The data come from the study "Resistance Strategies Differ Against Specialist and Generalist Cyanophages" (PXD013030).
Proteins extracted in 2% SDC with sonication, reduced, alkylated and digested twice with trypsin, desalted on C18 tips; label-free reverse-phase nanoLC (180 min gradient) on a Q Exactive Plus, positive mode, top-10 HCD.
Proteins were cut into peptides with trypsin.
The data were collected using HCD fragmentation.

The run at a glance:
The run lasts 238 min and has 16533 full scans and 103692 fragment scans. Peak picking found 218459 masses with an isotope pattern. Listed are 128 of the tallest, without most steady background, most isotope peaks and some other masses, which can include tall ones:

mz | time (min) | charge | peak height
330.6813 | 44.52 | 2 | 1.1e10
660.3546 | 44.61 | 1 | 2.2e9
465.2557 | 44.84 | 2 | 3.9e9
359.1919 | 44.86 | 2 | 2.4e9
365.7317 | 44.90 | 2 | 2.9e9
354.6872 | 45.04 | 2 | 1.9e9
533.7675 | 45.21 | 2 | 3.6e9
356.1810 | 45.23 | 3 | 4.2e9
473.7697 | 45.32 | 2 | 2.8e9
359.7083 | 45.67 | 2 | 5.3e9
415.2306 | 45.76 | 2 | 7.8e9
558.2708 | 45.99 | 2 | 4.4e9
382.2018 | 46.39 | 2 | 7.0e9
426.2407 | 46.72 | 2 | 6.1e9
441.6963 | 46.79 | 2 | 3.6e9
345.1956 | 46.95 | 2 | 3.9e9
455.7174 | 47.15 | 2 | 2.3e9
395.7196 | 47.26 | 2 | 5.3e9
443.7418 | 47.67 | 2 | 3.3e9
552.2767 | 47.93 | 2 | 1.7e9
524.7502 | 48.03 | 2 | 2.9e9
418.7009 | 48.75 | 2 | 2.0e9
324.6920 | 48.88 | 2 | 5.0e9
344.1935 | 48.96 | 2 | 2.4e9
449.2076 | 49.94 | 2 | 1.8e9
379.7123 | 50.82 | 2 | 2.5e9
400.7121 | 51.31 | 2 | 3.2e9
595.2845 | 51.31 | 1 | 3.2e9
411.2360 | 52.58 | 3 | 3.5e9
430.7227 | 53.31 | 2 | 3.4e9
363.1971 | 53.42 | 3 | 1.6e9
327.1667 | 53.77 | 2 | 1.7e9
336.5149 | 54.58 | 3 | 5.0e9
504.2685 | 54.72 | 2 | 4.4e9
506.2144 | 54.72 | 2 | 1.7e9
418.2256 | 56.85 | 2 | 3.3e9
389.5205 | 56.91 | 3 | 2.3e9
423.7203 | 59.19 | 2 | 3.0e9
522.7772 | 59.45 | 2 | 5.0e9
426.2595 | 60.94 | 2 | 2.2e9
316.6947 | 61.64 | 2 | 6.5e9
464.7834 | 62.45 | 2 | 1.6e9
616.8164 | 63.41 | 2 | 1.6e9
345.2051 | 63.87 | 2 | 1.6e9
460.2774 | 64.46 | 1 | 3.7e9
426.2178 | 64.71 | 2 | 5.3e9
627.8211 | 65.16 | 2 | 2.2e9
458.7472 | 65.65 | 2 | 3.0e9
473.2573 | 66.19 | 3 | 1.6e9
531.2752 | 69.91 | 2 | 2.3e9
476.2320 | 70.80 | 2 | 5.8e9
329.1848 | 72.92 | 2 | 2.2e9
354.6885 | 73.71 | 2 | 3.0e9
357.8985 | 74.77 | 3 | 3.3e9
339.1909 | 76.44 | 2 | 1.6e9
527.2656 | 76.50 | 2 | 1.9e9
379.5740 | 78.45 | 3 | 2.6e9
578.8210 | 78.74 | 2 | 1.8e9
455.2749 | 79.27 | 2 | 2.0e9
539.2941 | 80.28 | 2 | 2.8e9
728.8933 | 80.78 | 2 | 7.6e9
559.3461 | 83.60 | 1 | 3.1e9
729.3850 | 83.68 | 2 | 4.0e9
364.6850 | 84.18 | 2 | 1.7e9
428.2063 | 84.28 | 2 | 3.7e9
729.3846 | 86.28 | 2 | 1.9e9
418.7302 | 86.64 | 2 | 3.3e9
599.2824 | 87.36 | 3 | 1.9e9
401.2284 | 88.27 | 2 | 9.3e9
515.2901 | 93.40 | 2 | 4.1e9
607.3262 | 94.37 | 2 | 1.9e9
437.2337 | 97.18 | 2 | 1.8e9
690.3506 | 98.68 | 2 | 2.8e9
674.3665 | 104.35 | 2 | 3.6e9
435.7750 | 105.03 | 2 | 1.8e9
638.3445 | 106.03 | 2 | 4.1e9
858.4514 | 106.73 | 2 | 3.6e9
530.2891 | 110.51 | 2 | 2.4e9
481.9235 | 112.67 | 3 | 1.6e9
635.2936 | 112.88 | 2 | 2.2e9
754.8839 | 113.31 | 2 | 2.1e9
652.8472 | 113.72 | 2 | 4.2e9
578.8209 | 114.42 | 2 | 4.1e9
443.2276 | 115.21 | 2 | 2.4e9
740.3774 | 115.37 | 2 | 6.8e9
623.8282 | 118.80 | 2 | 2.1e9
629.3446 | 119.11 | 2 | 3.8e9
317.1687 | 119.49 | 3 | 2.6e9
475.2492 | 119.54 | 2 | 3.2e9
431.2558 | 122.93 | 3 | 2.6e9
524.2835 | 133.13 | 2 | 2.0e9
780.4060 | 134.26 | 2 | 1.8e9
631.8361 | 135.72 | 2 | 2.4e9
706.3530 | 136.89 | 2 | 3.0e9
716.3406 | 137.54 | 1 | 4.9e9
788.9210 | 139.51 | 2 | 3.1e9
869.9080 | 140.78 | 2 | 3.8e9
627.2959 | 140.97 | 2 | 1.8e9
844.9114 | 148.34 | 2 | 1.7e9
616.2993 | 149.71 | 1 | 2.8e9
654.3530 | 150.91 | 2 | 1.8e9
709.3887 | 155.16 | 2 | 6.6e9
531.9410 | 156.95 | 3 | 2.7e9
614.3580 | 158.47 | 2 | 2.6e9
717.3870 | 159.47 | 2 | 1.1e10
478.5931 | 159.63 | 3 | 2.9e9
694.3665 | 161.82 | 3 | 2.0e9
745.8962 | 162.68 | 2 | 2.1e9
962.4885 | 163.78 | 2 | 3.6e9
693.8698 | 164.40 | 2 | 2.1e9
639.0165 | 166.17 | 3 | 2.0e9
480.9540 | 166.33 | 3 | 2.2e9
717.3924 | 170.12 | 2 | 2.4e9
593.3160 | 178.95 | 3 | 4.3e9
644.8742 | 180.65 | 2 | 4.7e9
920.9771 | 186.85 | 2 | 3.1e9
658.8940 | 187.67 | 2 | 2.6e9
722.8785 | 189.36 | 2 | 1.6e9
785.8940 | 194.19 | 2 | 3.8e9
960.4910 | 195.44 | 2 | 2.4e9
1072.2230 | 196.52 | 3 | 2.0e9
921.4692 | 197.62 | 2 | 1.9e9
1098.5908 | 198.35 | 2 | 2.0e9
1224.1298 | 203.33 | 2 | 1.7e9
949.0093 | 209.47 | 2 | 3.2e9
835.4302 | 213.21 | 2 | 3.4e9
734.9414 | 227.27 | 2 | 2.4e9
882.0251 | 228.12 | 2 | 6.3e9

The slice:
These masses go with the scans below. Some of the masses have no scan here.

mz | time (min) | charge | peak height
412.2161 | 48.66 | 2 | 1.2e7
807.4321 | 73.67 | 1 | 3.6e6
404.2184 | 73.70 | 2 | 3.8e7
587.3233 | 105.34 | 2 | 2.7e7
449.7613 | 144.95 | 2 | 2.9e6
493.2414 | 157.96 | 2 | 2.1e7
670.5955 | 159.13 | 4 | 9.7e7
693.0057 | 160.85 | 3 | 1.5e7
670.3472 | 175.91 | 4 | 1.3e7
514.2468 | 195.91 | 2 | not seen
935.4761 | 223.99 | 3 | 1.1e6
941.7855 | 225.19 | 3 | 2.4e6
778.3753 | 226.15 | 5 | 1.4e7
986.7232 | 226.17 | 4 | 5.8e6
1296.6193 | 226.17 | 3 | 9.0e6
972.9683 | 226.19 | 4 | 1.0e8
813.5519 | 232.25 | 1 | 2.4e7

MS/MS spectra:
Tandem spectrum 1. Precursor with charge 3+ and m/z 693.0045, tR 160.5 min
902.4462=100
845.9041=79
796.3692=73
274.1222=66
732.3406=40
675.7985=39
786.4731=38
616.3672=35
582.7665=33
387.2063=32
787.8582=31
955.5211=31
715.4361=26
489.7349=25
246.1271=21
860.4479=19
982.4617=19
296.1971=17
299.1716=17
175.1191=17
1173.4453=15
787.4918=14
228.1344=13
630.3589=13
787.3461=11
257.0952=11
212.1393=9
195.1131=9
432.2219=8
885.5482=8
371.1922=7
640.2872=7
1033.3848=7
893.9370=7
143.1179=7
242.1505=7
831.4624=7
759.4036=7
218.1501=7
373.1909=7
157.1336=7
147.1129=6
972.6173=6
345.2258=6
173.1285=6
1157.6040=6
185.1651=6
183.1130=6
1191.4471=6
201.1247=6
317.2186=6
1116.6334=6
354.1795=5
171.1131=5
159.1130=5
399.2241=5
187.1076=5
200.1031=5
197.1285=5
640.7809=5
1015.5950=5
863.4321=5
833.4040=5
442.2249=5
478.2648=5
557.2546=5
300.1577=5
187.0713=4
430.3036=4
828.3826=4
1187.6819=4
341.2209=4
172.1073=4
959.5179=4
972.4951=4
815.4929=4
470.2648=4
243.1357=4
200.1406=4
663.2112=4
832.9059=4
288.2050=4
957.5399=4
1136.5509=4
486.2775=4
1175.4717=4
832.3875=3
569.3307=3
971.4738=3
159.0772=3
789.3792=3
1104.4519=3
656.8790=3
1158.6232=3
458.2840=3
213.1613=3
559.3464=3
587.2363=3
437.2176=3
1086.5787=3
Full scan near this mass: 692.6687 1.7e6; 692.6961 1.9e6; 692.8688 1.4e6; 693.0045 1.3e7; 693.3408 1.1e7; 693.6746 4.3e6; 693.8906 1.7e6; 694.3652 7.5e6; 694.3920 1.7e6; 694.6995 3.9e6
Annotated peaks: 175.1191 (y1+ +R); 288.2050 (y2+ +I); 863.4321 (y6+); 432.2219 (y6++); 489.7349 (y7++ +D); 582.7665 (y9++ +AD); 675.7985 (y11++ +AD); 732.3406 (y12++ +I); 796.3692 (y13++ +Q); 845.9041 (y14++ +V); 902.4462 (y15++ +L); 982.4617 (y16++ +C[Carbamidomethyl]); 274.1222 (b2+ +LC[Carbamidomethyl]); 387.2063 (b3+ +L); 486.2775 (b4+ +V); 787.8582 (y13-NH3++); 893.9370 (y15-NH3++); 246.1271 (a2+); 159.0772 (internal AD-CO); 185.1651 (internal LV-CO); 187.0713 (internal AD); 200.1406 (internal VQ-CO); 213.1613 (internal LV); 228.1344 (internal VQ); 242.1505 (internal QI); 300.1577 (internal IAD); 341.2209 (internal LVQ); 371.1922 (internal IADA); 373.1909 (internal C[Carbamidomethyl]LV)
Putative peptide: LC[Carbamidomethyl]LVQIADADDRVC[Carbamidomethyl]C[Carbamidomethyl]IR - 99%

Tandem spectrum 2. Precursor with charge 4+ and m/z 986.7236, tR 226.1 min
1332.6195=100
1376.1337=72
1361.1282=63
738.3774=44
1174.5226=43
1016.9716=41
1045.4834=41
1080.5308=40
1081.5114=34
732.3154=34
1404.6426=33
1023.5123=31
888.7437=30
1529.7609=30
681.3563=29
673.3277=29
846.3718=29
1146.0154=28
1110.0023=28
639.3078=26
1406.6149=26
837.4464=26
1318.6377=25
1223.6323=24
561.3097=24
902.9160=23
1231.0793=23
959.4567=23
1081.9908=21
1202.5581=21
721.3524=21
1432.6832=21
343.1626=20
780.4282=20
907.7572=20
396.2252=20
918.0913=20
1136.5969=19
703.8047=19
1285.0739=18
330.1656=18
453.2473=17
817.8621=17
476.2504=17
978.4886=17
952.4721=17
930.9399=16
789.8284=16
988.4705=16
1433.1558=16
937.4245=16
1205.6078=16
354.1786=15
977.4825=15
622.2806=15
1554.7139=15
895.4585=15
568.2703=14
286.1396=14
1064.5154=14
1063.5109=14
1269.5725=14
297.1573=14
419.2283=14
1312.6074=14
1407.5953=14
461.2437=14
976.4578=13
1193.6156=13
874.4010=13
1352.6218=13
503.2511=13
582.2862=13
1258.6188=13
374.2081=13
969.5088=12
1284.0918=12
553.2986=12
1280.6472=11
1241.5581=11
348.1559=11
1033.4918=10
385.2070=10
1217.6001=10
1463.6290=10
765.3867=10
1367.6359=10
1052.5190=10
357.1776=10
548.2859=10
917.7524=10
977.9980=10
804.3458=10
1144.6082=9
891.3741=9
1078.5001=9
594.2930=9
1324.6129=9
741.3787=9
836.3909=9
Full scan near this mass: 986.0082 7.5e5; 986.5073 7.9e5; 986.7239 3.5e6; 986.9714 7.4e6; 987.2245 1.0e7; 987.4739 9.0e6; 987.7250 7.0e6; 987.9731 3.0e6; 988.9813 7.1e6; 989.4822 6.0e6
Annotated peaks: 561.3097 (y4+); 1033.4918 (y7+ +YH[Carbamidomethyl]D); 1406.6149 (y11+); 703.8047 (y11++); 1463.6290 (y12+ +G); 732.3154 (y12++); 789.8284 (y13++ +D); 846.3718 (y14++ +I); 902.9160 (y15++ +L); 959.4567 (y16++ +L); 1016.9716 (y17++ +D); 1045.4834 (y18++ +G); 1110.0023 (y19++ +E); 1174.5226 (y20++ +E); 1231.0793 (y21++ +L); 1312.6074 (y22++ +Y); 1361.1282 (y23++ +P); 907.7572 (y23+++); 1404.6426 (y24++ +S); 297.1573 (b4+); 396.2252 (b5+ +V); 582.2862 (b7+ +DA); 681.3563 (b8+ +V); 780.4282 (b9+ +V); 895.4585 (b10+ +D); 1023.5123 (b11+ +Q); 1136.5969 (b12+ +I); 1223.6323 (b13+ +S); 1352.6218 (y23-NH3++); 1205.6078 (b13-H2O+); 286.1396 (internal AVD); 343.1626 (internal VDQ); 348.1559 (internal SPY); 357.1776 (internal DQI); 374.2081 (internal PYL); 385.2070 (internal VDAV); 461.2437 (internal ISPY); 503.2511 (internal PYLE); 553.2986 (internal PAVDAV)
Putative peptide: AGPAVDAVVDQISPYLEEGDLLIDGGNSDYH[Carbamidomethyl]DTERR - 30%; [Carbamidomethyl]-AGPAVDAVVDQISPYLEEGDLLIDGGNSDYHDTERR - 20%; AGPAVD[Carbamidomethyl]AVVDQISPYLEEGDLLIDGGNSDYHDTERR - 5%; AGPAVDAVVDQISPYLEEGDLLIDGGNSD[Carbamidomethyl]YHDTERR - 5%

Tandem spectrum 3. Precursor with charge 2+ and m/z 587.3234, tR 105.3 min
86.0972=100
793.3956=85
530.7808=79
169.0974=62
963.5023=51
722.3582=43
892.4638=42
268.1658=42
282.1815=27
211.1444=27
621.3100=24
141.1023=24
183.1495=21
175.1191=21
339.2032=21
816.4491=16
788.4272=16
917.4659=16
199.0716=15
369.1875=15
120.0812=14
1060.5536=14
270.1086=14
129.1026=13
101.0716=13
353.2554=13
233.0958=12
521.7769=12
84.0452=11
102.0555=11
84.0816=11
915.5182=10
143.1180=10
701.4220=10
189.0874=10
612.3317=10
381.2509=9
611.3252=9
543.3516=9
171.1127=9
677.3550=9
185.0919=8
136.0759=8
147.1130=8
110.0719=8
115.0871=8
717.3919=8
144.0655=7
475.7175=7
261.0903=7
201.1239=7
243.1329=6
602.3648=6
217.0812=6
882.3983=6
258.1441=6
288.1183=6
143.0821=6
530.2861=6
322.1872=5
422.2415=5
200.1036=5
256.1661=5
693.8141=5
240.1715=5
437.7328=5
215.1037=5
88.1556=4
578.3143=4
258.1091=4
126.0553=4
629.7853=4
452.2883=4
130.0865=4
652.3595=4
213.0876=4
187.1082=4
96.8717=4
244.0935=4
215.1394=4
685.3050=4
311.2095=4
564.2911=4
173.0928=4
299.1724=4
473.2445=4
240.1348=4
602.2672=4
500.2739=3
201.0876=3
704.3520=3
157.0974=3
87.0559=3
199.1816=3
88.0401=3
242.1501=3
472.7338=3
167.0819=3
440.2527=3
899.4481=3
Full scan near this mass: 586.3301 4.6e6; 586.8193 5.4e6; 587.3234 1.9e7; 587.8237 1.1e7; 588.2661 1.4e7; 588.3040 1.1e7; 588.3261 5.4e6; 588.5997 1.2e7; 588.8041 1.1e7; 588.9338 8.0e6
Annotated peaks: 175.1191 (y1+ +R); 322.1872 (y2+ +F); 564.2911 (y4+ +NQ); 621.3100 (y5+ +G); 722.3582 (y6+ +T); 793.3956 (y7+ +A); 892.4638 (y8+ +V); 963.5023 (y9+ +A); 1060.5536 (y10+ +P); 530.7808 (y10++); 211.1444 (b2+ +IP); 282.1815 (b3+ +A); 381.2509 (b4+ +V); 452.2883 (b5+ +A); 704.3520 (y6-H2O+); 437.7328 (y8-H2O++); 473.2445 (y9-H2O++); 521.7769 (y10-H2O++); 183.1495 (a2+); 353.2554 (a4+); 578.3143 (precursor-H2O++); 141.1023 (internal PA-CO); 143.1180 (internal AV-CO); 169.0974 (internal PA); 171.1127 (internal AV); 173.0928 (internal AT); 242.1501 (internal AVA); 268.1658 (internal PAV); 339.2032 (internal PAVA); 440.2527 (internal PAVAT); 84.0452 (immonium Q-NH3); 86.0972 (immonium L/I); 87.0559 (immonium N); 101.0716 (immonium Q); 120.0812 (immonium F)
Putative peptide: IPAVATGNQFR - 99%

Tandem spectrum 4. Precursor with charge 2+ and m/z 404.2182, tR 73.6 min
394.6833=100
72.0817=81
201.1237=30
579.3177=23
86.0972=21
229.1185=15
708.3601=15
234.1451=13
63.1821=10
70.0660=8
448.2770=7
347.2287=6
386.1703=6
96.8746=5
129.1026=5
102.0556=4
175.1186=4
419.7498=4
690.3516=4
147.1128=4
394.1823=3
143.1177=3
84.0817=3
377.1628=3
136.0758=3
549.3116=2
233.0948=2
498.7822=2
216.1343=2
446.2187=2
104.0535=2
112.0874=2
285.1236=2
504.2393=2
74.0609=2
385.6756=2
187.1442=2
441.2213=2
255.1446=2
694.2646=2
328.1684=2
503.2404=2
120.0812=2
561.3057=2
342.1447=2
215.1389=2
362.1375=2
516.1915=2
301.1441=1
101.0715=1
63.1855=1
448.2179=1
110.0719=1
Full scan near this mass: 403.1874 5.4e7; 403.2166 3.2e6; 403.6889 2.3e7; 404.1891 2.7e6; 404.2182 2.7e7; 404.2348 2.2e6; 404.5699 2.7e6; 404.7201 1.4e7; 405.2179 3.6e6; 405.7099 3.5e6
Annotated peaks: 147.1128 (y1+ +K); 234.1451 (y2+ +S); 347.2287 (y3+ +L); 448.2770 (y4+ +T); 579.3177 (y5+ +M); 708.3601 (y6+ +E); 229.1185 (b2+ +VE); 129.1026 (y1-H2O+); 216.1343 (y2-H2O+); 561.3057 (y5-H2O+); 690.3516 (y6-H2O+); 342.1447 (b3-H2O+); 201.1237 (a2+); 187.1442 (internal TL-CO); 215.1389 (internal TL); 233.0948 (internal MT); 362.1375 (internal EMT); 72.0817 (immonium V); 74.0609 (immonium T); 84.0817 (immonium K-NH3); 86.0972 (immonium L/I); 102.0556 (immonium E); 104.0535 (immonium M)
Putative peptide: VEMTLSK - 99%

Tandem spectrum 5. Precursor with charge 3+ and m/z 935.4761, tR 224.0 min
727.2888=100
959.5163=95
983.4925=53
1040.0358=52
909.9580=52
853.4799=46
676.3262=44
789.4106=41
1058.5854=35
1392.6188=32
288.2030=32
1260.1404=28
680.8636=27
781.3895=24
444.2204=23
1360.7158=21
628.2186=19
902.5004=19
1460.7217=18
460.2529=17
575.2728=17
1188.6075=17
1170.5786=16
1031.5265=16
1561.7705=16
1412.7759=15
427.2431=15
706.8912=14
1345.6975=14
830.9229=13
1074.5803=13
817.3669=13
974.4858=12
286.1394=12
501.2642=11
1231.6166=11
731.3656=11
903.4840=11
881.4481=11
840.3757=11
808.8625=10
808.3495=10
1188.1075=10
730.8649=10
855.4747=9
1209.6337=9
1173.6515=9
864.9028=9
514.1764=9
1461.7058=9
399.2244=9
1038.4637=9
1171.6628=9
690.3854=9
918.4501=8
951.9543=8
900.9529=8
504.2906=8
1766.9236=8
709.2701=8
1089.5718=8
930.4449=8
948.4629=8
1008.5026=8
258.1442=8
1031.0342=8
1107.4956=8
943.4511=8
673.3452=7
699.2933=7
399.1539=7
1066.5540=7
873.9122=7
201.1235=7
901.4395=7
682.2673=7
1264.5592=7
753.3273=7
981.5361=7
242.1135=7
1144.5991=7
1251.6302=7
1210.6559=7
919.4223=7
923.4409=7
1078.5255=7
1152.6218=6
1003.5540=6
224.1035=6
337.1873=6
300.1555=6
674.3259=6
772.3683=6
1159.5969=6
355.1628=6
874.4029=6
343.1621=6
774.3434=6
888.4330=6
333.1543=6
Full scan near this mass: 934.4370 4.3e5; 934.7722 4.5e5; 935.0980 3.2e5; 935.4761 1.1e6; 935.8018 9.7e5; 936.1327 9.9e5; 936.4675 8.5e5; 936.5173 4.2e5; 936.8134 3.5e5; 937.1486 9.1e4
Annotated peaks: 288.2030 (y2+ +LR); 460.2529 (y4+ +GD); 575.2728 (y5+ +D); 676.3262 (y6+ +T); 789.4106 (y7+ +L); 902.5004 (y8+ +L); 959.5163 (y9+ +G); 1058.5854 (y10+ +V); 1171.6628 (y11+ +L); 1412.7759 (y14+ +PGS); 706.8912 (y14++); 1766.9236 (y17+ +PEQ); 1066.5540 (y20++ +VEH); 1159.5969 (y21++ +W); 1188.1075 (y22++ +G); 1231.6166 (y23++ +S); 1260.1404 (y24++ +G); 286.1394 (b3+ +DGI); 343.1621 (b4+ +G); 772.3683 (b8+); 1038.4637 (b10+ +EH); 1264.5592 (b12+ +PE); 1392.6188 (b13+ +Q); 817.3669 (b16++ +PGS); 873.9122 (b17++ +L); 923.4409 (b18++ +V); 951.9543 (b19++ +G); 1008.5026 (b20++ +L); 1251.6302 (y24-NH3++); 808.8625 (b16-NH3++); 864.9028 (b17-H2O++); 943.4511 (b19-NH3++); 258.1442 (a3+); 224.1035 (internal PGS-H2O); 242.1135 (internal PGS); 355.1628 (internal PEQ); 1188.6075 (y22++ isotope)
Putative peptide: DGIGSGWVEHPEQPGSLVGLLTDGDLR - 90%

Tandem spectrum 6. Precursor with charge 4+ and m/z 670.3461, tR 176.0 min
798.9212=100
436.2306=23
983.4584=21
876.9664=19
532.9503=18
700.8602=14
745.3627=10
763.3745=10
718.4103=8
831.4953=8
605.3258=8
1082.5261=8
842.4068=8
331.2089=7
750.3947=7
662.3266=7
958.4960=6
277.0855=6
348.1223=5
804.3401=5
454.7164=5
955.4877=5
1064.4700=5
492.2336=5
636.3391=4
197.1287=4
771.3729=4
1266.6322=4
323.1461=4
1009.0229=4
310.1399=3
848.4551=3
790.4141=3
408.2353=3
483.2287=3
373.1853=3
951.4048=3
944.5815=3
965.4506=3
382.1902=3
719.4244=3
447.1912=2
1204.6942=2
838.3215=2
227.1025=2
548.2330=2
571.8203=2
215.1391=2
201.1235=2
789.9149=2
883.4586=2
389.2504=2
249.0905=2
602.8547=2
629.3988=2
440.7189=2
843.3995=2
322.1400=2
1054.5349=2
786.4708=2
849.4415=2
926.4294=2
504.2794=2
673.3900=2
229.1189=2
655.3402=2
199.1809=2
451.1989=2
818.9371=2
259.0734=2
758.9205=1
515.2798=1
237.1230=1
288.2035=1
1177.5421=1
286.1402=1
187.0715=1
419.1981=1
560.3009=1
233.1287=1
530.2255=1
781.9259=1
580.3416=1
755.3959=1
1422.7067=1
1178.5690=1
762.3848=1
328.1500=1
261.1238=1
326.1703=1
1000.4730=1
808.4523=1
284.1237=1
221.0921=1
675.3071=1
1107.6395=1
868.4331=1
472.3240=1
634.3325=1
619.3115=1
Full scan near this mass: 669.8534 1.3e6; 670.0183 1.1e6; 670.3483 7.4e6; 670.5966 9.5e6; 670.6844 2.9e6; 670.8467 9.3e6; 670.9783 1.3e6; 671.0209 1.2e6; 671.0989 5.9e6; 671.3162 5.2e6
Annotated peaks: 331.2089 (y3+ +GVR); 515.2798 (y9++); 571.8203 (y10++ +I); 636.3391 (y11++ +E); 700.8602 (y12++ +E); 750.3947 (y13++ +V); 798.9212 (y14++ +P); 532.9503 (y14+++); 848.4551 (y15++ +V); 876.9664 (y16++ +G); 958.4960 (y17++ +Y); 1009.0229 (y18++ +T); 323.1461 (b4+); 436.2306 (b5+ +I); 662.3266 (b7+ +PE); 763.3745 (b8+ +T); 382.1902 (b8++); 926.4294 (b9+ +Y); 983.4584 (b10+ +G); 492.2336 (b10++); 1082.5261 (b11+ +V); 789.9149 (y14-H2O++); 790.4141 (y14-NH3++); 745.3627 (b8-H2O+); 373.1853 (b8-H2O++); 454.7164 (b9-H2O++); 965.4506 (b10-H2O+); 483.2287 (b10-H2O++); 408.2353 (a5+); 634.3325 (a7+); 1054.5349 (a11+); 187.0715 (internal EG); 197.1287 (internal VP); 201.1235 (internal VE-CO); 221.0921 (internal YG); 227.1025 (internal PE); 229.1189 (internal VE); 310.1399 (internal PET-H2O); 322.1400 (internal TYG); 326.1703 (internal PVE); 328.1500 (internal PET); 548.2330 (internal PETYG)
Putative peptide: HGGAIPETYGVPVEEIQEGIRN[Deamidated]GVR - 95%

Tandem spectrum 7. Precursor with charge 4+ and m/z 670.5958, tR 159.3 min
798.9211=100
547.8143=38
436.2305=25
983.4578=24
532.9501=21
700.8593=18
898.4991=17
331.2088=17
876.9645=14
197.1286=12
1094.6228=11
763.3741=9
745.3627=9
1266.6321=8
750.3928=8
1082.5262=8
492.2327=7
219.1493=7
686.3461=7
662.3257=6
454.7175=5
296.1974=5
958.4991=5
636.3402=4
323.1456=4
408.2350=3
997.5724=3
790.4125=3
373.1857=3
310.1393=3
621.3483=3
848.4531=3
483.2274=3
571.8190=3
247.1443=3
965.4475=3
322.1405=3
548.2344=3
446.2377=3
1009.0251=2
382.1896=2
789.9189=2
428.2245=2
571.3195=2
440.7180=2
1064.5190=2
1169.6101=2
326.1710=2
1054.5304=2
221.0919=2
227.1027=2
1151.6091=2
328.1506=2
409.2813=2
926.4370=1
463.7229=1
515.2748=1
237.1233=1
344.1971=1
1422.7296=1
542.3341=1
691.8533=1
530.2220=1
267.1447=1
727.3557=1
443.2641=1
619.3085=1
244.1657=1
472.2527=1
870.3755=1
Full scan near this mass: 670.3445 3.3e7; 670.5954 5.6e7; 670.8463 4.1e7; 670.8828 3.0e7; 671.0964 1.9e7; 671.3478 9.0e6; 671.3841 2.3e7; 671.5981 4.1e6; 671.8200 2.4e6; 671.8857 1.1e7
Annotated peaks: 331.2088 (y3+ +GVR); 446.2377 (y4+ +N[Deamidated]); 515.2748 (y9++); 571.8190 (y10++ +I); 636.3402 (y11++ +E); 700.8593 (y12++ +E); 750.3928 (y13++ +V); 798.9211 (y14++ +P); 532.9501 (y14+++); 848.4531 (y15++ +V); 876.9645 (y16++ +G); 958.4991 (y17++ +Y); 1009.0251 (y18++ +T); 323.1456 (b4+); 436.2305 (b5+ +I); 267.1447 (b6++ +P); 662.3257 (b7+ +E); 763.3741 (b8+ +T); 382.1896 (b8++); 926.4370 (b9+ +Y); 463.7229 (b9++); 983.4578 (b10+ +G); 492.2327 (b10++); 1082.5262 (b11+ +V); 428.2245 (y4-H2O+); 691.8533 (y12-H2O++); 789.9189 (y14-H2O++); 790.4125 (y14-NH3++); 1169.6101 (y21-H2O++); 745.3627 (b8-H2O+); 373.1857 (b8-H2O++); 454.7175 (b9-H2O++); 965.4475 (b10-H2O+); 483.2274 (b10-H2O++); 1064.5190 (b11-H2O+); 408.2350 (a5+); 1054.5304 (a11+); 197.1286 (internal VP); 221.0919 (internal YG); 227.1027 (internal PE); 296.1974 (internal VPV); 310.1393 (internal PET-H2O); 322.1405 (internal TYG); 326.1710 (internal PVE); 328.1506 (internal PET); 548.2344 (internal PETYG)
Putative peptide: HGGAIPETYGVPVEEIQEGIRN[Deamidated]GVR at M+1 - 90%

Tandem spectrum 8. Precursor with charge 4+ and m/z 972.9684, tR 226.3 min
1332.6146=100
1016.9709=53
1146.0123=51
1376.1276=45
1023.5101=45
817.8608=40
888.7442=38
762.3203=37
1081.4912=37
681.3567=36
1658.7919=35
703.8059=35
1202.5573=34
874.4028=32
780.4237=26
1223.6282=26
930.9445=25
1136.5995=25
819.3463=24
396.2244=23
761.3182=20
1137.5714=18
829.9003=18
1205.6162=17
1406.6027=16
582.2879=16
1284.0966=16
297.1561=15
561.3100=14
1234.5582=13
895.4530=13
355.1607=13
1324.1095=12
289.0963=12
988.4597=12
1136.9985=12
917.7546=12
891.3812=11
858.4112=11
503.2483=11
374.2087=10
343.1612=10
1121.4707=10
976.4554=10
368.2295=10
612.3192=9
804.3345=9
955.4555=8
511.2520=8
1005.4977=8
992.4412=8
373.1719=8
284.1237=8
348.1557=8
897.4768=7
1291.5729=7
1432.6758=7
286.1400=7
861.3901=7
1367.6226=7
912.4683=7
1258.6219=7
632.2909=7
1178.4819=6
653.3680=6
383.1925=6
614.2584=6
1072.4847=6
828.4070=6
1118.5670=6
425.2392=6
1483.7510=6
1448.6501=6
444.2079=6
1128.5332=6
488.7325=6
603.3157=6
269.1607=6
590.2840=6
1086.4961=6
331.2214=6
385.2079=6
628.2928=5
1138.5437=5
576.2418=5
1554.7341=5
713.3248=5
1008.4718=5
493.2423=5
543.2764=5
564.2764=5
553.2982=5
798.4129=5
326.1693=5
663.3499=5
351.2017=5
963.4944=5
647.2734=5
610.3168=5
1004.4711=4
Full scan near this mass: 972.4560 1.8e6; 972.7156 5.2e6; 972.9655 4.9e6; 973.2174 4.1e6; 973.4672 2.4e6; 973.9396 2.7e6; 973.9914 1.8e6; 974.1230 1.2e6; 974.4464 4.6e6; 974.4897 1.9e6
Annotated peaks: 331.2214 (y2+ +RR); 561.3100 (y4+ +TE); 976.4554 (y7+ +YHD); 488.7325 (y7++); 1406.6027 (y12+); 703.8059 (y12++); 761.3182 (y13++ +D); 817.8608 (y14++ +I); 874.4028 (y15++ +L); 930.9445 (y16++ +L); 988.4597 (y17++ +D); 1016.9709 (y18++ +G); 1081.4912 (y19++ +E); 1146.0123 (y20++ +E); 1202.5573 (y21++ +L); 1284.0966 (y22++ +Y); 1332.6146 (y23++ +P); 888.7442 (y23+++); 1376.1276 (y24++ +S); 917.7546 (y24+++); 1432.6758 (y25++ +I); 955.4555 (y25+++); 297.1561 (b4+); 396.2244 (b5+ +V); 511.2520 (b6+ +D); 582.2879 (b7+ +A); 681.3567 (b8+ +V); 780.4237 (b9+ +V); 895.4530 (b10+ +D); 1023.5101 (b11+ +Q); 1136.5995 (b12+ +I); 1223.6282 (b13+ +S); 1483.7510 (b15+ +PY); 1072.4847 (y19-H2O++); 1136.9985 (y20-H2O++); 1324.1095 (y23-NH3++); 1367.6226 (y24-NH3++); 493.2423 (b6-H2O+); 564.2764 (b7-H2O+); 663.3499 (b8-H2O+); 1005.4977 (b11-H2O+); 1205.6162 (b13-H2O+); 269.1607 (a4+); 368.2295 (a5+); 286.1400 (internal AVD); 343.1612 (internal VDQ); 348.1557 (internal SPY); 374.2087 (internal PYL); 383.1925 (internal PAVD); 385.2079 (internal VDAV); 444.2079 (internal DQIS); 503.2483 (internal PYLE); 553.2982 (internal PAVDAV); 632.2909 (internal PYLEE)
Putative peptide: AGPAVDAVVDQISPYLEEGDLLIDGGNSDYHDTERR at M+2 - 99%

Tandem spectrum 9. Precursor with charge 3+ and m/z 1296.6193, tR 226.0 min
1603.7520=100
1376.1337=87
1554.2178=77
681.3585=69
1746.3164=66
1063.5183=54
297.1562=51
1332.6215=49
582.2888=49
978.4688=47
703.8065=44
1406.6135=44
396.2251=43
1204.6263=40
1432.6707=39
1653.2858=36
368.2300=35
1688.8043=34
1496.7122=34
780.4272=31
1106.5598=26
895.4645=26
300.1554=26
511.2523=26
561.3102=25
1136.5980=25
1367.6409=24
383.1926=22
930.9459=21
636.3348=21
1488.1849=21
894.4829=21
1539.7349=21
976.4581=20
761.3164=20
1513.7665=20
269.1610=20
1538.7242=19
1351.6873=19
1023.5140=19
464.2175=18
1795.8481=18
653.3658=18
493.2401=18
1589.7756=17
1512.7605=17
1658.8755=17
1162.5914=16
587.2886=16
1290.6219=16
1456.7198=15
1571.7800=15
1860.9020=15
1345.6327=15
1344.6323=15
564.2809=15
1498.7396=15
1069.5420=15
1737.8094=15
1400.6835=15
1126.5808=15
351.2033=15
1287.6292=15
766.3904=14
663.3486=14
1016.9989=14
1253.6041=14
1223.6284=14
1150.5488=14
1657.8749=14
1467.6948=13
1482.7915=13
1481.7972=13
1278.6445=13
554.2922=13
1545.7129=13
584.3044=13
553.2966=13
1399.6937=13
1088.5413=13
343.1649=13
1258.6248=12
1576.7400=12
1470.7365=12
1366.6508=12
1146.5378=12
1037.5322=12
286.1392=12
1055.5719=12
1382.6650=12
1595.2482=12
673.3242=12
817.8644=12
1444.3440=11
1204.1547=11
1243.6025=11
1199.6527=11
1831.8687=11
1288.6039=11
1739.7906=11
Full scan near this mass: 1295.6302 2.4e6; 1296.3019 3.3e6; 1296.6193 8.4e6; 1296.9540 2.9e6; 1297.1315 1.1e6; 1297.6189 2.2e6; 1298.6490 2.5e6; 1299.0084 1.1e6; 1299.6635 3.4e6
Annotated peaks: 561.3102 (y4+); 976.4581 (y7+ +YHD); 1406.6135 (y12+); 703.8065 (y12++); 761.3164 (y13++ +D); 817.8644 (y14++ +I); 1860.9020 (y16+ +LL); 930.9459 (y16++); 1332.6215 (y23++); 1376.1337 (y24++ +S); 1432.6707 (y25++ +I); 1496.7122 (y26++ +Q); 1554.2178 (y27++ +D); 1603.7520 (y28++ +V); 1653.2858 (y29++ +V); 1688.8043 (y30++ +A); 1746.3164 (y31++ +D); 1795.8481 (y32++ +V); 1253.6041 (y34+++ +PA); 297.1562 (b4+); 396.2251 (b5+ +V); 511.2523 (b6+ +D); 582.2888 (b7+ +A); 681.3585 (b8+ +V); 780.4272 (b9+ +V); 1023.5140 (b11+ +DQ); 1136.5980 (b12+ +I); 1223.6284 (b13+ +S); 1488.1849 (y26-NH3++); 1545.7129 (y27-NH3++); 1595.2482 (y28-NH3++); 1737.8094 (y31-NH3++); 493.2401 (b6-H2O+); 564.2809 (b7-H2O+); 663.3486 (b8-H2O+); 269.1610 (a4+); 368.2300 (a5+); 554.2922 (a7+); 653.3658 (a8+); 1290.6219 (precursor-NH3+++); 286.1392 (internal AVD); 343.1649 (internal VDQ); 383.1926 (internal PAVD); 553.2966 (internal PAVDAV)
Putative peptide: AGPAVDAVVDQISPYLEEGDLLIDGGNSDYHDTERR at M+1 - 90%

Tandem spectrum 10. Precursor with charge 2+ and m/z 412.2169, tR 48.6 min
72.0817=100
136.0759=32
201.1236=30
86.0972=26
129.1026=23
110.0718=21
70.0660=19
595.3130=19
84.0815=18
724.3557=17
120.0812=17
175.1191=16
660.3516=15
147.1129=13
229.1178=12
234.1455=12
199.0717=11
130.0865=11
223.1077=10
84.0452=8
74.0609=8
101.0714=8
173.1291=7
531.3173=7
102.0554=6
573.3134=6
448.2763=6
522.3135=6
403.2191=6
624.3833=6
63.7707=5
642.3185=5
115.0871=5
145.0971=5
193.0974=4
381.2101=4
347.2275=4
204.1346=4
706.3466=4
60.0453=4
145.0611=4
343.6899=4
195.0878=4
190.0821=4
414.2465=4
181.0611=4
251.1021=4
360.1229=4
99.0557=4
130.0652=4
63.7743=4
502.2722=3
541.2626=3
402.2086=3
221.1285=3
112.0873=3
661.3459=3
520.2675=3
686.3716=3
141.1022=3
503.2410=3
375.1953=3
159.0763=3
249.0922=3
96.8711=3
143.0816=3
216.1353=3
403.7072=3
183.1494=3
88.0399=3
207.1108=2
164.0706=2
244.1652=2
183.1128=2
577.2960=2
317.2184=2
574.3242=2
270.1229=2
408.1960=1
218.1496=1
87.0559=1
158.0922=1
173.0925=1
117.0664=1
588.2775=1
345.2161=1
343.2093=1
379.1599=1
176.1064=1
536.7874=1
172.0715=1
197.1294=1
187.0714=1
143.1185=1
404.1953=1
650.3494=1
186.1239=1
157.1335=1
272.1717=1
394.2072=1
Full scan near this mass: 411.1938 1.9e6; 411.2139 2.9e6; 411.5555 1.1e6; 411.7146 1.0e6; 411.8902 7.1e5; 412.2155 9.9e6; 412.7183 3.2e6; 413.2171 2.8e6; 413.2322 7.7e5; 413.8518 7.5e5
Compared with scan 4, the neutral mass is about 16.00 Da heavier. Shared peaks include scan 4's b2+, y1+, y2+, y3+ and y4+. Moved by the same mass: scan 4's y5+ to 595.3130, y6+ to 724.3557.
Annotated peaks: 147.1129 (y1+ +K); 234.1455 (y2+ +S); 347.2275 (y3+ +L); 448.2763 (y4+ +T); 595.3130 (y5+ +M[Oxidation]); 724.3557 (y6+ +E); 229.1178 (b2+ +VE); 129.1026 (y1-H2O+); 130.0865 (y1-NH3+); 216.1353 (y2-H2O+); 531.3173 (y5-CH4SO+); 577.2960 (y5-H2O+); 706.3466 (y6-H2O+); 201.1236 (a2+); 60.0453 (immonium S); 72.0817 (immonium V); 74.0609 (immonium T); 84.0452 (immonium E-H2O); 84.0815 (immonium K-NH3); 86.0972 (immonium L/I); 102.0554 (immonium E)
Putative peptide: VEM[Oxidation]TLSK - 99%

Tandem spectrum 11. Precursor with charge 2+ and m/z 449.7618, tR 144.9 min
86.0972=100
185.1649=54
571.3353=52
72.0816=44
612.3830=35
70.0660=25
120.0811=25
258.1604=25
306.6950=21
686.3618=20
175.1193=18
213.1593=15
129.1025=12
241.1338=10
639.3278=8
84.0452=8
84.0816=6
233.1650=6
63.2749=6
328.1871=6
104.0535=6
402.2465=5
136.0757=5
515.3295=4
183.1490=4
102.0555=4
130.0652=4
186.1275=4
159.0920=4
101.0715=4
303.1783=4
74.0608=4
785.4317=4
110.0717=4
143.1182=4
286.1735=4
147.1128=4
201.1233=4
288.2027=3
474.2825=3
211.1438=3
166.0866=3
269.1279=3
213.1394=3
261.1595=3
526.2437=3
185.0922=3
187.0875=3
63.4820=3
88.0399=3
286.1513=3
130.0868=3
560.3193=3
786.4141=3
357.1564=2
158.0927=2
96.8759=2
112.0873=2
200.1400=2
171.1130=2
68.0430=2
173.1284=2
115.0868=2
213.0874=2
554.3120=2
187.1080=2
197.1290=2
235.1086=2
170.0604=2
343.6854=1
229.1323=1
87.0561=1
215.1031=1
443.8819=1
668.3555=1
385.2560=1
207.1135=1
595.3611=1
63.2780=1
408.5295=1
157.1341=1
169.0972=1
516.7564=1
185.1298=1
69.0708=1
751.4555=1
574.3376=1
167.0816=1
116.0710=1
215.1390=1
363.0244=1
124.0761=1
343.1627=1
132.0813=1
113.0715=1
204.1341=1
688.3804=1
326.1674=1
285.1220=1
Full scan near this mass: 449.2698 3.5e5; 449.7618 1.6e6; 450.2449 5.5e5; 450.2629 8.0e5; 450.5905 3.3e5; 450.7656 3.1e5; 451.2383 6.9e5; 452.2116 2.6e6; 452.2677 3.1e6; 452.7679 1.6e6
Annotated peaks: no assignments
Putative peptide: no reliable match

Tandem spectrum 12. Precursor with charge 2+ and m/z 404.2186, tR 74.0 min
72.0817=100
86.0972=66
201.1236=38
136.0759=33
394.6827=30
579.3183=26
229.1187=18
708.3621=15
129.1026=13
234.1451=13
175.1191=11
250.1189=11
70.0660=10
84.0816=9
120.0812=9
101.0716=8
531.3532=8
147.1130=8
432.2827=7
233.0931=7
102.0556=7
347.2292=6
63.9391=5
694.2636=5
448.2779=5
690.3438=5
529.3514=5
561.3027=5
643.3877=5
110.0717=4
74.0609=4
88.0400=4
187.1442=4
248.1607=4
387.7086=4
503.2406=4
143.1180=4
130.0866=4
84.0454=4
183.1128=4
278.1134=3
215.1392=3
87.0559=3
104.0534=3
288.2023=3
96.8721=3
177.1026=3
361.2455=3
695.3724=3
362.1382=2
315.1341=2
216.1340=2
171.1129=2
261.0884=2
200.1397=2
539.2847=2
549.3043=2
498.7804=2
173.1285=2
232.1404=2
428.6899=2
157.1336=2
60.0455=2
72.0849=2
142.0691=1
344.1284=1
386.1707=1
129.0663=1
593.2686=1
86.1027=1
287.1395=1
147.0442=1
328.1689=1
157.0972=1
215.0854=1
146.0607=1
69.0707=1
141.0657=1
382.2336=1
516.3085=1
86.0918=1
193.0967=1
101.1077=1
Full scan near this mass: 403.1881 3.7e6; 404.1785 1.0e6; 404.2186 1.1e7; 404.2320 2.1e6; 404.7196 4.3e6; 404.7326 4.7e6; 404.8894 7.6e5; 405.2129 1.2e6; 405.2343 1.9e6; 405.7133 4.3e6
Same precursor as scan 4 and at about the same time. The peaks in common include that scan's b2+, y1+, y2+, y3+, y4+, y5+ and y6+.
Annotated peaks: 147.1130 (y1+ +K); 234.1451 (y2+ +S); 347.2292 (y3+ +L); 448.2779 (y4+ +T); 579.3183 (y5+ +M); 708.3621 (y6+ +E); 229.1187 (b2+ +VE); 129.1026 (y1-H2O+); 130.0866 (y1-NH3+); 216.1340 (y2-H2O+); 561.3027 (y5-H2O+); 690.3438 (y6-H2O+); 201.1236 (a2+); 187.1442 (internal TL-CO); 215.1392 (internal TL); 261.0884 (internal EM); 344.1284 (internal EMT-H2O); 362.1382 (internal EMT); 60.0455 (immonium S); 72.0817 (immonium V); 74.0609 (immonium T); 84.0454 (immonium E-H2O); 84.0816 (immonium K-NH3); 86.0972 (immonium L/I); 101.1077 (immonium K); 102.0556 (immonium E); 104.0534 (immonium M)
Putative peptide: VEMTLSK - 99%

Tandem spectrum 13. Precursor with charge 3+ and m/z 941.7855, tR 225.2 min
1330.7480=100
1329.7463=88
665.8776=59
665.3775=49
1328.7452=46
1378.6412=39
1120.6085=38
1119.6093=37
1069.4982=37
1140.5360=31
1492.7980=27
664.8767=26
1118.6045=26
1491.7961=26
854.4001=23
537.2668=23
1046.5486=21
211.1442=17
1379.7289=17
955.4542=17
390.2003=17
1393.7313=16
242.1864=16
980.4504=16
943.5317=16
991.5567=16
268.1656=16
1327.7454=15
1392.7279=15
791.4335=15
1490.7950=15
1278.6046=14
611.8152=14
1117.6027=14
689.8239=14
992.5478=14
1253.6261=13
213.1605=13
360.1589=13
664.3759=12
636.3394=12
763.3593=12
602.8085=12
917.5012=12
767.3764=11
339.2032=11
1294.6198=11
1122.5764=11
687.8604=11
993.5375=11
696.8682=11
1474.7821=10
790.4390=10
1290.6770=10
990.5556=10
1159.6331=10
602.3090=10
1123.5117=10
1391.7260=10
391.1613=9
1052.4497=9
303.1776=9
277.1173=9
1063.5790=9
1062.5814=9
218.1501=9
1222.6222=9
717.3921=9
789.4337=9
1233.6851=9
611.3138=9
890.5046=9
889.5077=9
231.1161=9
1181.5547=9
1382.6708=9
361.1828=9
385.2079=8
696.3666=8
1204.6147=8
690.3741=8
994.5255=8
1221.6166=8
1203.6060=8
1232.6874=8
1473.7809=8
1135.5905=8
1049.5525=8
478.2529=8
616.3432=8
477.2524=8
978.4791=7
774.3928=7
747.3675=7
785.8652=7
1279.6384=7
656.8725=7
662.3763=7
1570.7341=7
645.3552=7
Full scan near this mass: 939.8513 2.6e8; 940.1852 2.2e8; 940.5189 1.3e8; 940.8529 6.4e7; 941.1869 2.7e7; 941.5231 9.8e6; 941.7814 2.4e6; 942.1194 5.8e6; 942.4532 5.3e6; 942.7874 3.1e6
Annotated peaks: 218.1501 (y2+ +AK); 390.2003 (y4+ +GD); 537.2668 (y5+ +F); 636.3394 (y6+ +V); 767.3764 (y7+ +M); 854.4001 (y8+ +S); 955.4542 (y9+ +T); 1069.4982 (y10+ +N); 1140.5360 (y11+ +A); 1253.6261 (y12+ +L); 1382.6708 (y13+ +E); 1294.6198 (b13+); 1570.7341 (b15+ +FE); 785.8652 (b15++); 1123.5117 (y11-NH3+)
Putative peptide: GMSAGYSGIKNDLFELANTSMVFGDAK - 90%

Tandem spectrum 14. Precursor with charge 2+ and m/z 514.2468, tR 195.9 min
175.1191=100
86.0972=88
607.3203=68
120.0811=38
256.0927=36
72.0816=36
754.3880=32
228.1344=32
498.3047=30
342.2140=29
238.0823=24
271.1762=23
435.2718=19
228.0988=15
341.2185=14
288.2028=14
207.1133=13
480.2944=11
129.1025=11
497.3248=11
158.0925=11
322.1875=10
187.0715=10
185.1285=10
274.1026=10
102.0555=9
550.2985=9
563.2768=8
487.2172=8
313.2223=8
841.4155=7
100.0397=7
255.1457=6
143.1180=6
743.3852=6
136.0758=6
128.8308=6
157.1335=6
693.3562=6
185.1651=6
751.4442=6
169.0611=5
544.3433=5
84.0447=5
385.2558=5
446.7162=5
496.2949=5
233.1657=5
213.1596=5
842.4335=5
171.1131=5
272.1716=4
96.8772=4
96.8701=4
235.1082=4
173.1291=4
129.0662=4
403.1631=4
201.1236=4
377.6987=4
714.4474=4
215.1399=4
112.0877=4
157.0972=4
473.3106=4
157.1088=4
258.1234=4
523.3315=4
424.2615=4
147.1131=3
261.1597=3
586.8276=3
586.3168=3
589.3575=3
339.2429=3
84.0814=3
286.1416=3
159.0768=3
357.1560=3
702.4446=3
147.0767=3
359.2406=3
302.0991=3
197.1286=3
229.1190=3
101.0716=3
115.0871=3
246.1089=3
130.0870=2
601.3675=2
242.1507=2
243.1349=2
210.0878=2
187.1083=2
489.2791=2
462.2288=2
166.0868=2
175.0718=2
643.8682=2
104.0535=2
Annotated peaks: 175.1191 (y1+ +R); 322.1875 (y2+ +F); 435.2718 (y3+ +L); 550.2985 (y4+ +D); 607.3203 (y5+ +G); 754.3880 (y6+ +F); 377.6987 (y6++); 841.4155 (y7+ +S); 100.0397 (b1+ +[Acetyl]-G); 187.0715 (b2+ +S); 274.1026 (b3+ +S); 157.1088 (y1-H2O+); 158.0925 (y1-NH3+); 169.0611 (b2-H2O+); 256.0927 (b3-H2O+); 403.1631 (b4-H2O+); 159.0768 (a2+); 246.1089 (a3+); 147.0767 (internal SS-CO); 175.0718 (internal SS); 201.1236 (internal DL-CO); 207.1133 (internal SF-CO); 229.1190 (internal DL); 233.1657 (internal LF-CO); 235.1082 (internal SF); 261.1597 (internal LF); 286.1416 (internal GDL); 86.0972 (immonium L/I); 112.0877 (immonium R-NH3); 120.0811 (immonium F)
Putative peptide: [Acetyl]-GSSFGDLFR - 99%

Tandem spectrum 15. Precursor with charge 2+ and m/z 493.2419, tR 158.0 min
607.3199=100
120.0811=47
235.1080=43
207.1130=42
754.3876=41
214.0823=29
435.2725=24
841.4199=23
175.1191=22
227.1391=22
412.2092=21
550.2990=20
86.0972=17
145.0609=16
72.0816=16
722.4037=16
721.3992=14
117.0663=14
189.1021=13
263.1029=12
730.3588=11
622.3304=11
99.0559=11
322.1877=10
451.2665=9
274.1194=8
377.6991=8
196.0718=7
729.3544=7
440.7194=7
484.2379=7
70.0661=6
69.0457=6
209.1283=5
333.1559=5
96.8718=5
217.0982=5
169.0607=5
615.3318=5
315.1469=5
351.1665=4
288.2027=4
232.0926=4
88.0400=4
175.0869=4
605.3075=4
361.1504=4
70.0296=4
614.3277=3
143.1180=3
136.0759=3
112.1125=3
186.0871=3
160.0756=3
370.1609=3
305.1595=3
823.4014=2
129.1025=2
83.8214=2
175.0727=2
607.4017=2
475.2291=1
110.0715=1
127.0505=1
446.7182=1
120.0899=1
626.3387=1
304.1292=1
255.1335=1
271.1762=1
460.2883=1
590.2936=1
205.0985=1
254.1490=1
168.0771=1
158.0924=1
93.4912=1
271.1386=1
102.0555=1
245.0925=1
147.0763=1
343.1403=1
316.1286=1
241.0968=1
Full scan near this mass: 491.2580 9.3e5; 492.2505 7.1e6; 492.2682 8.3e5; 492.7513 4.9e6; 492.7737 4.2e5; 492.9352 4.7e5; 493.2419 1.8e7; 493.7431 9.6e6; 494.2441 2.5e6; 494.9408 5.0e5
Against scan 14, the neutral mass is about 42.01 Da lighter. Recurring here: that scan's y1+, y2+, y3+, y4+, y5+, y6+, y6++ and y7+. Shifted by that mass: that scan's b2+ to 145.0609, b3+ to 232.0926.
Annotated peaks: 175.1191 (y1+ +R); 322.1877 (y2+ +F); 435.2725 (y3+ +L); 550.2990 (y4+ +D); 607.3199 (y5+ +G); 754.3876 (y6+ +F); 377.6991 (y6++); 841.4199 (y7+ +S); 145.0609 (b2+ +GS); 232.0926 (b3+ +S); 158.0924 (y1-NH3+); 305.1595 (y2-NH3+); 590.2936 (y5-NH3+); 412.2092 (y7-H2O++); 127.0505 (b2-H2O+); 214.0823 (b3-H2O+); 361.1504 (b4-H2O+); 117.0663 (a2+); 484.2379 (precursor-H2O++); 147.0763 (internal SS-CO); 175.0727 (internal SS); 205.0985 (internal FG); 207.1130 (internal SF-CO); 217.0982 (internal SF-H2O); 235.1080 (internal SF); 86.0972 (immonium L/I); 88.0400 (immonium D); 120.0811 (immonium F)
Putative peptide: GSSFGDLFR - 99%

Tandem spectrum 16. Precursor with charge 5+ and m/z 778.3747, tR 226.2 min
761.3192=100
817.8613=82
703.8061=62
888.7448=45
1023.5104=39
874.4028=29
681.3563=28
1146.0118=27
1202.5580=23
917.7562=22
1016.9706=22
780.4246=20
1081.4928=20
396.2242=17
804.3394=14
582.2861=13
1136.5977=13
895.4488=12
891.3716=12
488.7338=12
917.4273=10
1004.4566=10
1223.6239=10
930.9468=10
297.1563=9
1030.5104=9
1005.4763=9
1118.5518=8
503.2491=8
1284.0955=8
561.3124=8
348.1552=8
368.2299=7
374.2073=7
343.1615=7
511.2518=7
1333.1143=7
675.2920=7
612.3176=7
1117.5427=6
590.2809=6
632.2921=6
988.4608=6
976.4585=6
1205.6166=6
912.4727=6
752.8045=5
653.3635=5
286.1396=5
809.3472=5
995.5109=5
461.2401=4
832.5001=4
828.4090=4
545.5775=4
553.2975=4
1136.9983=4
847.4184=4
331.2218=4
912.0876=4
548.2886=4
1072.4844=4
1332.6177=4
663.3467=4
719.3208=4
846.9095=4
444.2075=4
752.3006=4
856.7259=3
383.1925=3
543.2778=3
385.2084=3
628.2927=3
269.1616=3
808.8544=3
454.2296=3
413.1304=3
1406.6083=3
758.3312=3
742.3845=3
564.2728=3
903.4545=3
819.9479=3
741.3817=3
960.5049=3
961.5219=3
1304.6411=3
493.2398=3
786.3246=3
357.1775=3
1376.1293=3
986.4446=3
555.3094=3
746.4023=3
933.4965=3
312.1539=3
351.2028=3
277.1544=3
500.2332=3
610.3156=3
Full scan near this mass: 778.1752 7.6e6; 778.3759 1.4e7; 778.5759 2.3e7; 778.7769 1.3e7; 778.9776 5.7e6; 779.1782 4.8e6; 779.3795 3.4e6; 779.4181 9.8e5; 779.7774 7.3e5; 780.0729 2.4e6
Annotated peaks: 331.2218 (y2+ +RR); 561.3124 (y4+ +TE); 976.4585 (y7+ +YHD); 488.7338 (y7++); 675.2920 (y11++); 1406.6083 (y12+ +G); 703.8061 (y12++); 761.3192 (y13++ +D); 817.8613 (y14++ +I); 545.5775 (y14+++); 874.4028 (y15++ +L); 930.9468 (y16++ +L); 988.4608 (y17++ +D); 1016.9706 (y18++ +G); 1081.4928 (y19++ +E); 1146.0118 (y20++ +E); 1202.5580 (y21++ +L); 1284.0955 (y22++ +Y); 1332.6177 (y23++ +P); 888.7448 (y23+++); 1376.1293 (y24++ +S); 917.7562 (y24+++); 297.1563 (b4+); 396.2242 (b5+ +V); 511.2518 (b6+ +D); 582.2861 (b7+ +A); 681.3563 (b8+ +V); 780.4246 (b9+ +V); 895.4488 (b10+ +D); 1023.5104 (b11+ +Q); 1136.5977 (b12+ +I); 1223.6239 (b13+ +S); 752.8045 (y13-NH3++); 808.8544 (y14-H2O++); 809.3472 (y14-NH3++); 1072.4844 (y19-H2O++); 1136.9983 (y20-H2O++); 493.2398 (b6-H2O+); 564.2728 (b7-H2O+); 663.3467 (b8-H2O+); 1205.6166 (b13-H2O+); 269.1616 (a4+); 368.2299 (a5+); 653.3635 (a8+); 995.5109 (a11+); 277.1544 (internal YL); 286.1396 (internal AVD); 343.1615 (internal VDQ); 348.1552 (internal SPY); 357.1775 (internal DQI); 374.2073 (internal PYL); 383.1925 (internal PAVD); 385.2084 (internal VDAV); 444.2075 (internal DQIS); 454.2296 (internal PAVDA); 461.2401 (internal ISPY); 503.2491 (internal PYLE); 553.2975 (internal PAVDAV); 632.2921 (internal PYLEE); 1333.1143 (y23++ isotope)
Putative peptide: AGPAVDAVVDQISPYLEEGDLLIDGGNSDYHDTERR at M+1 - 99%

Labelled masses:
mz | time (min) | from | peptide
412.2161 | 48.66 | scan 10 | VEM[Oxidation]TLSK
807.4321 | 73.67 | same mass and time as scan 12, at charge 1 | VEMTLSK
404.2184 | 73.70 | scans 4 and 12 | VEMTLSK
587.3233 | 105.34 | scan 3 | IPAVATGNQFR
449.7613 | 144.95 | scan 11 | unknown
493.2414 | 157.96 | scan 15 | GSSFGDLFR
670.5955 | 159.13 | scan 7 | HGGAIPETYGVPVEEIQEGIRN[Deamidated]GVR at M+1
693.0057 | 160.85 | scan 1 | LC[Carbamidomethyl]LVQIADADDRVC[Carbamidomethyl]C[Carbamidomethyl]IR
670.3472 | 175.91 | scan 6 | HGGAIPETYGVPVEEIQEGIRN[Deamidated]GVR
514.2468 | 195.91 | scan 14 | [Acetyl]-GSSFGDLFR
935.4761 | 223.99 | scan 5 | DGIGSGWVEHPEQPGSLVGLLTDGDLR
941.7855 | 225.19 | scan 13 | GMSAGYSGIKNDLFELANTSMVFGDAK
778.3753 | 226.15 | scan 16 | AGPAVDAVVDQISPYLEEGDLLIDGGNSDYHDTERR at M+1
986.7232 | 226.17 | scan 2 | AGPAVDAVVDQISPYLEEGDLLIDGGNSDYH[Carbamidomethyl]DTERR (only a guess)
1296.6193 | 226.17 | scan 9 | AGPAVDAVVDQISPYLEEGDLLIDGGNSDYHDTERR at M+1
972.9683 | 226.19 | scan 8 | AGPAVDAVVDQISPYLEEGDLLIDGGNSDYHDTERR at M+2
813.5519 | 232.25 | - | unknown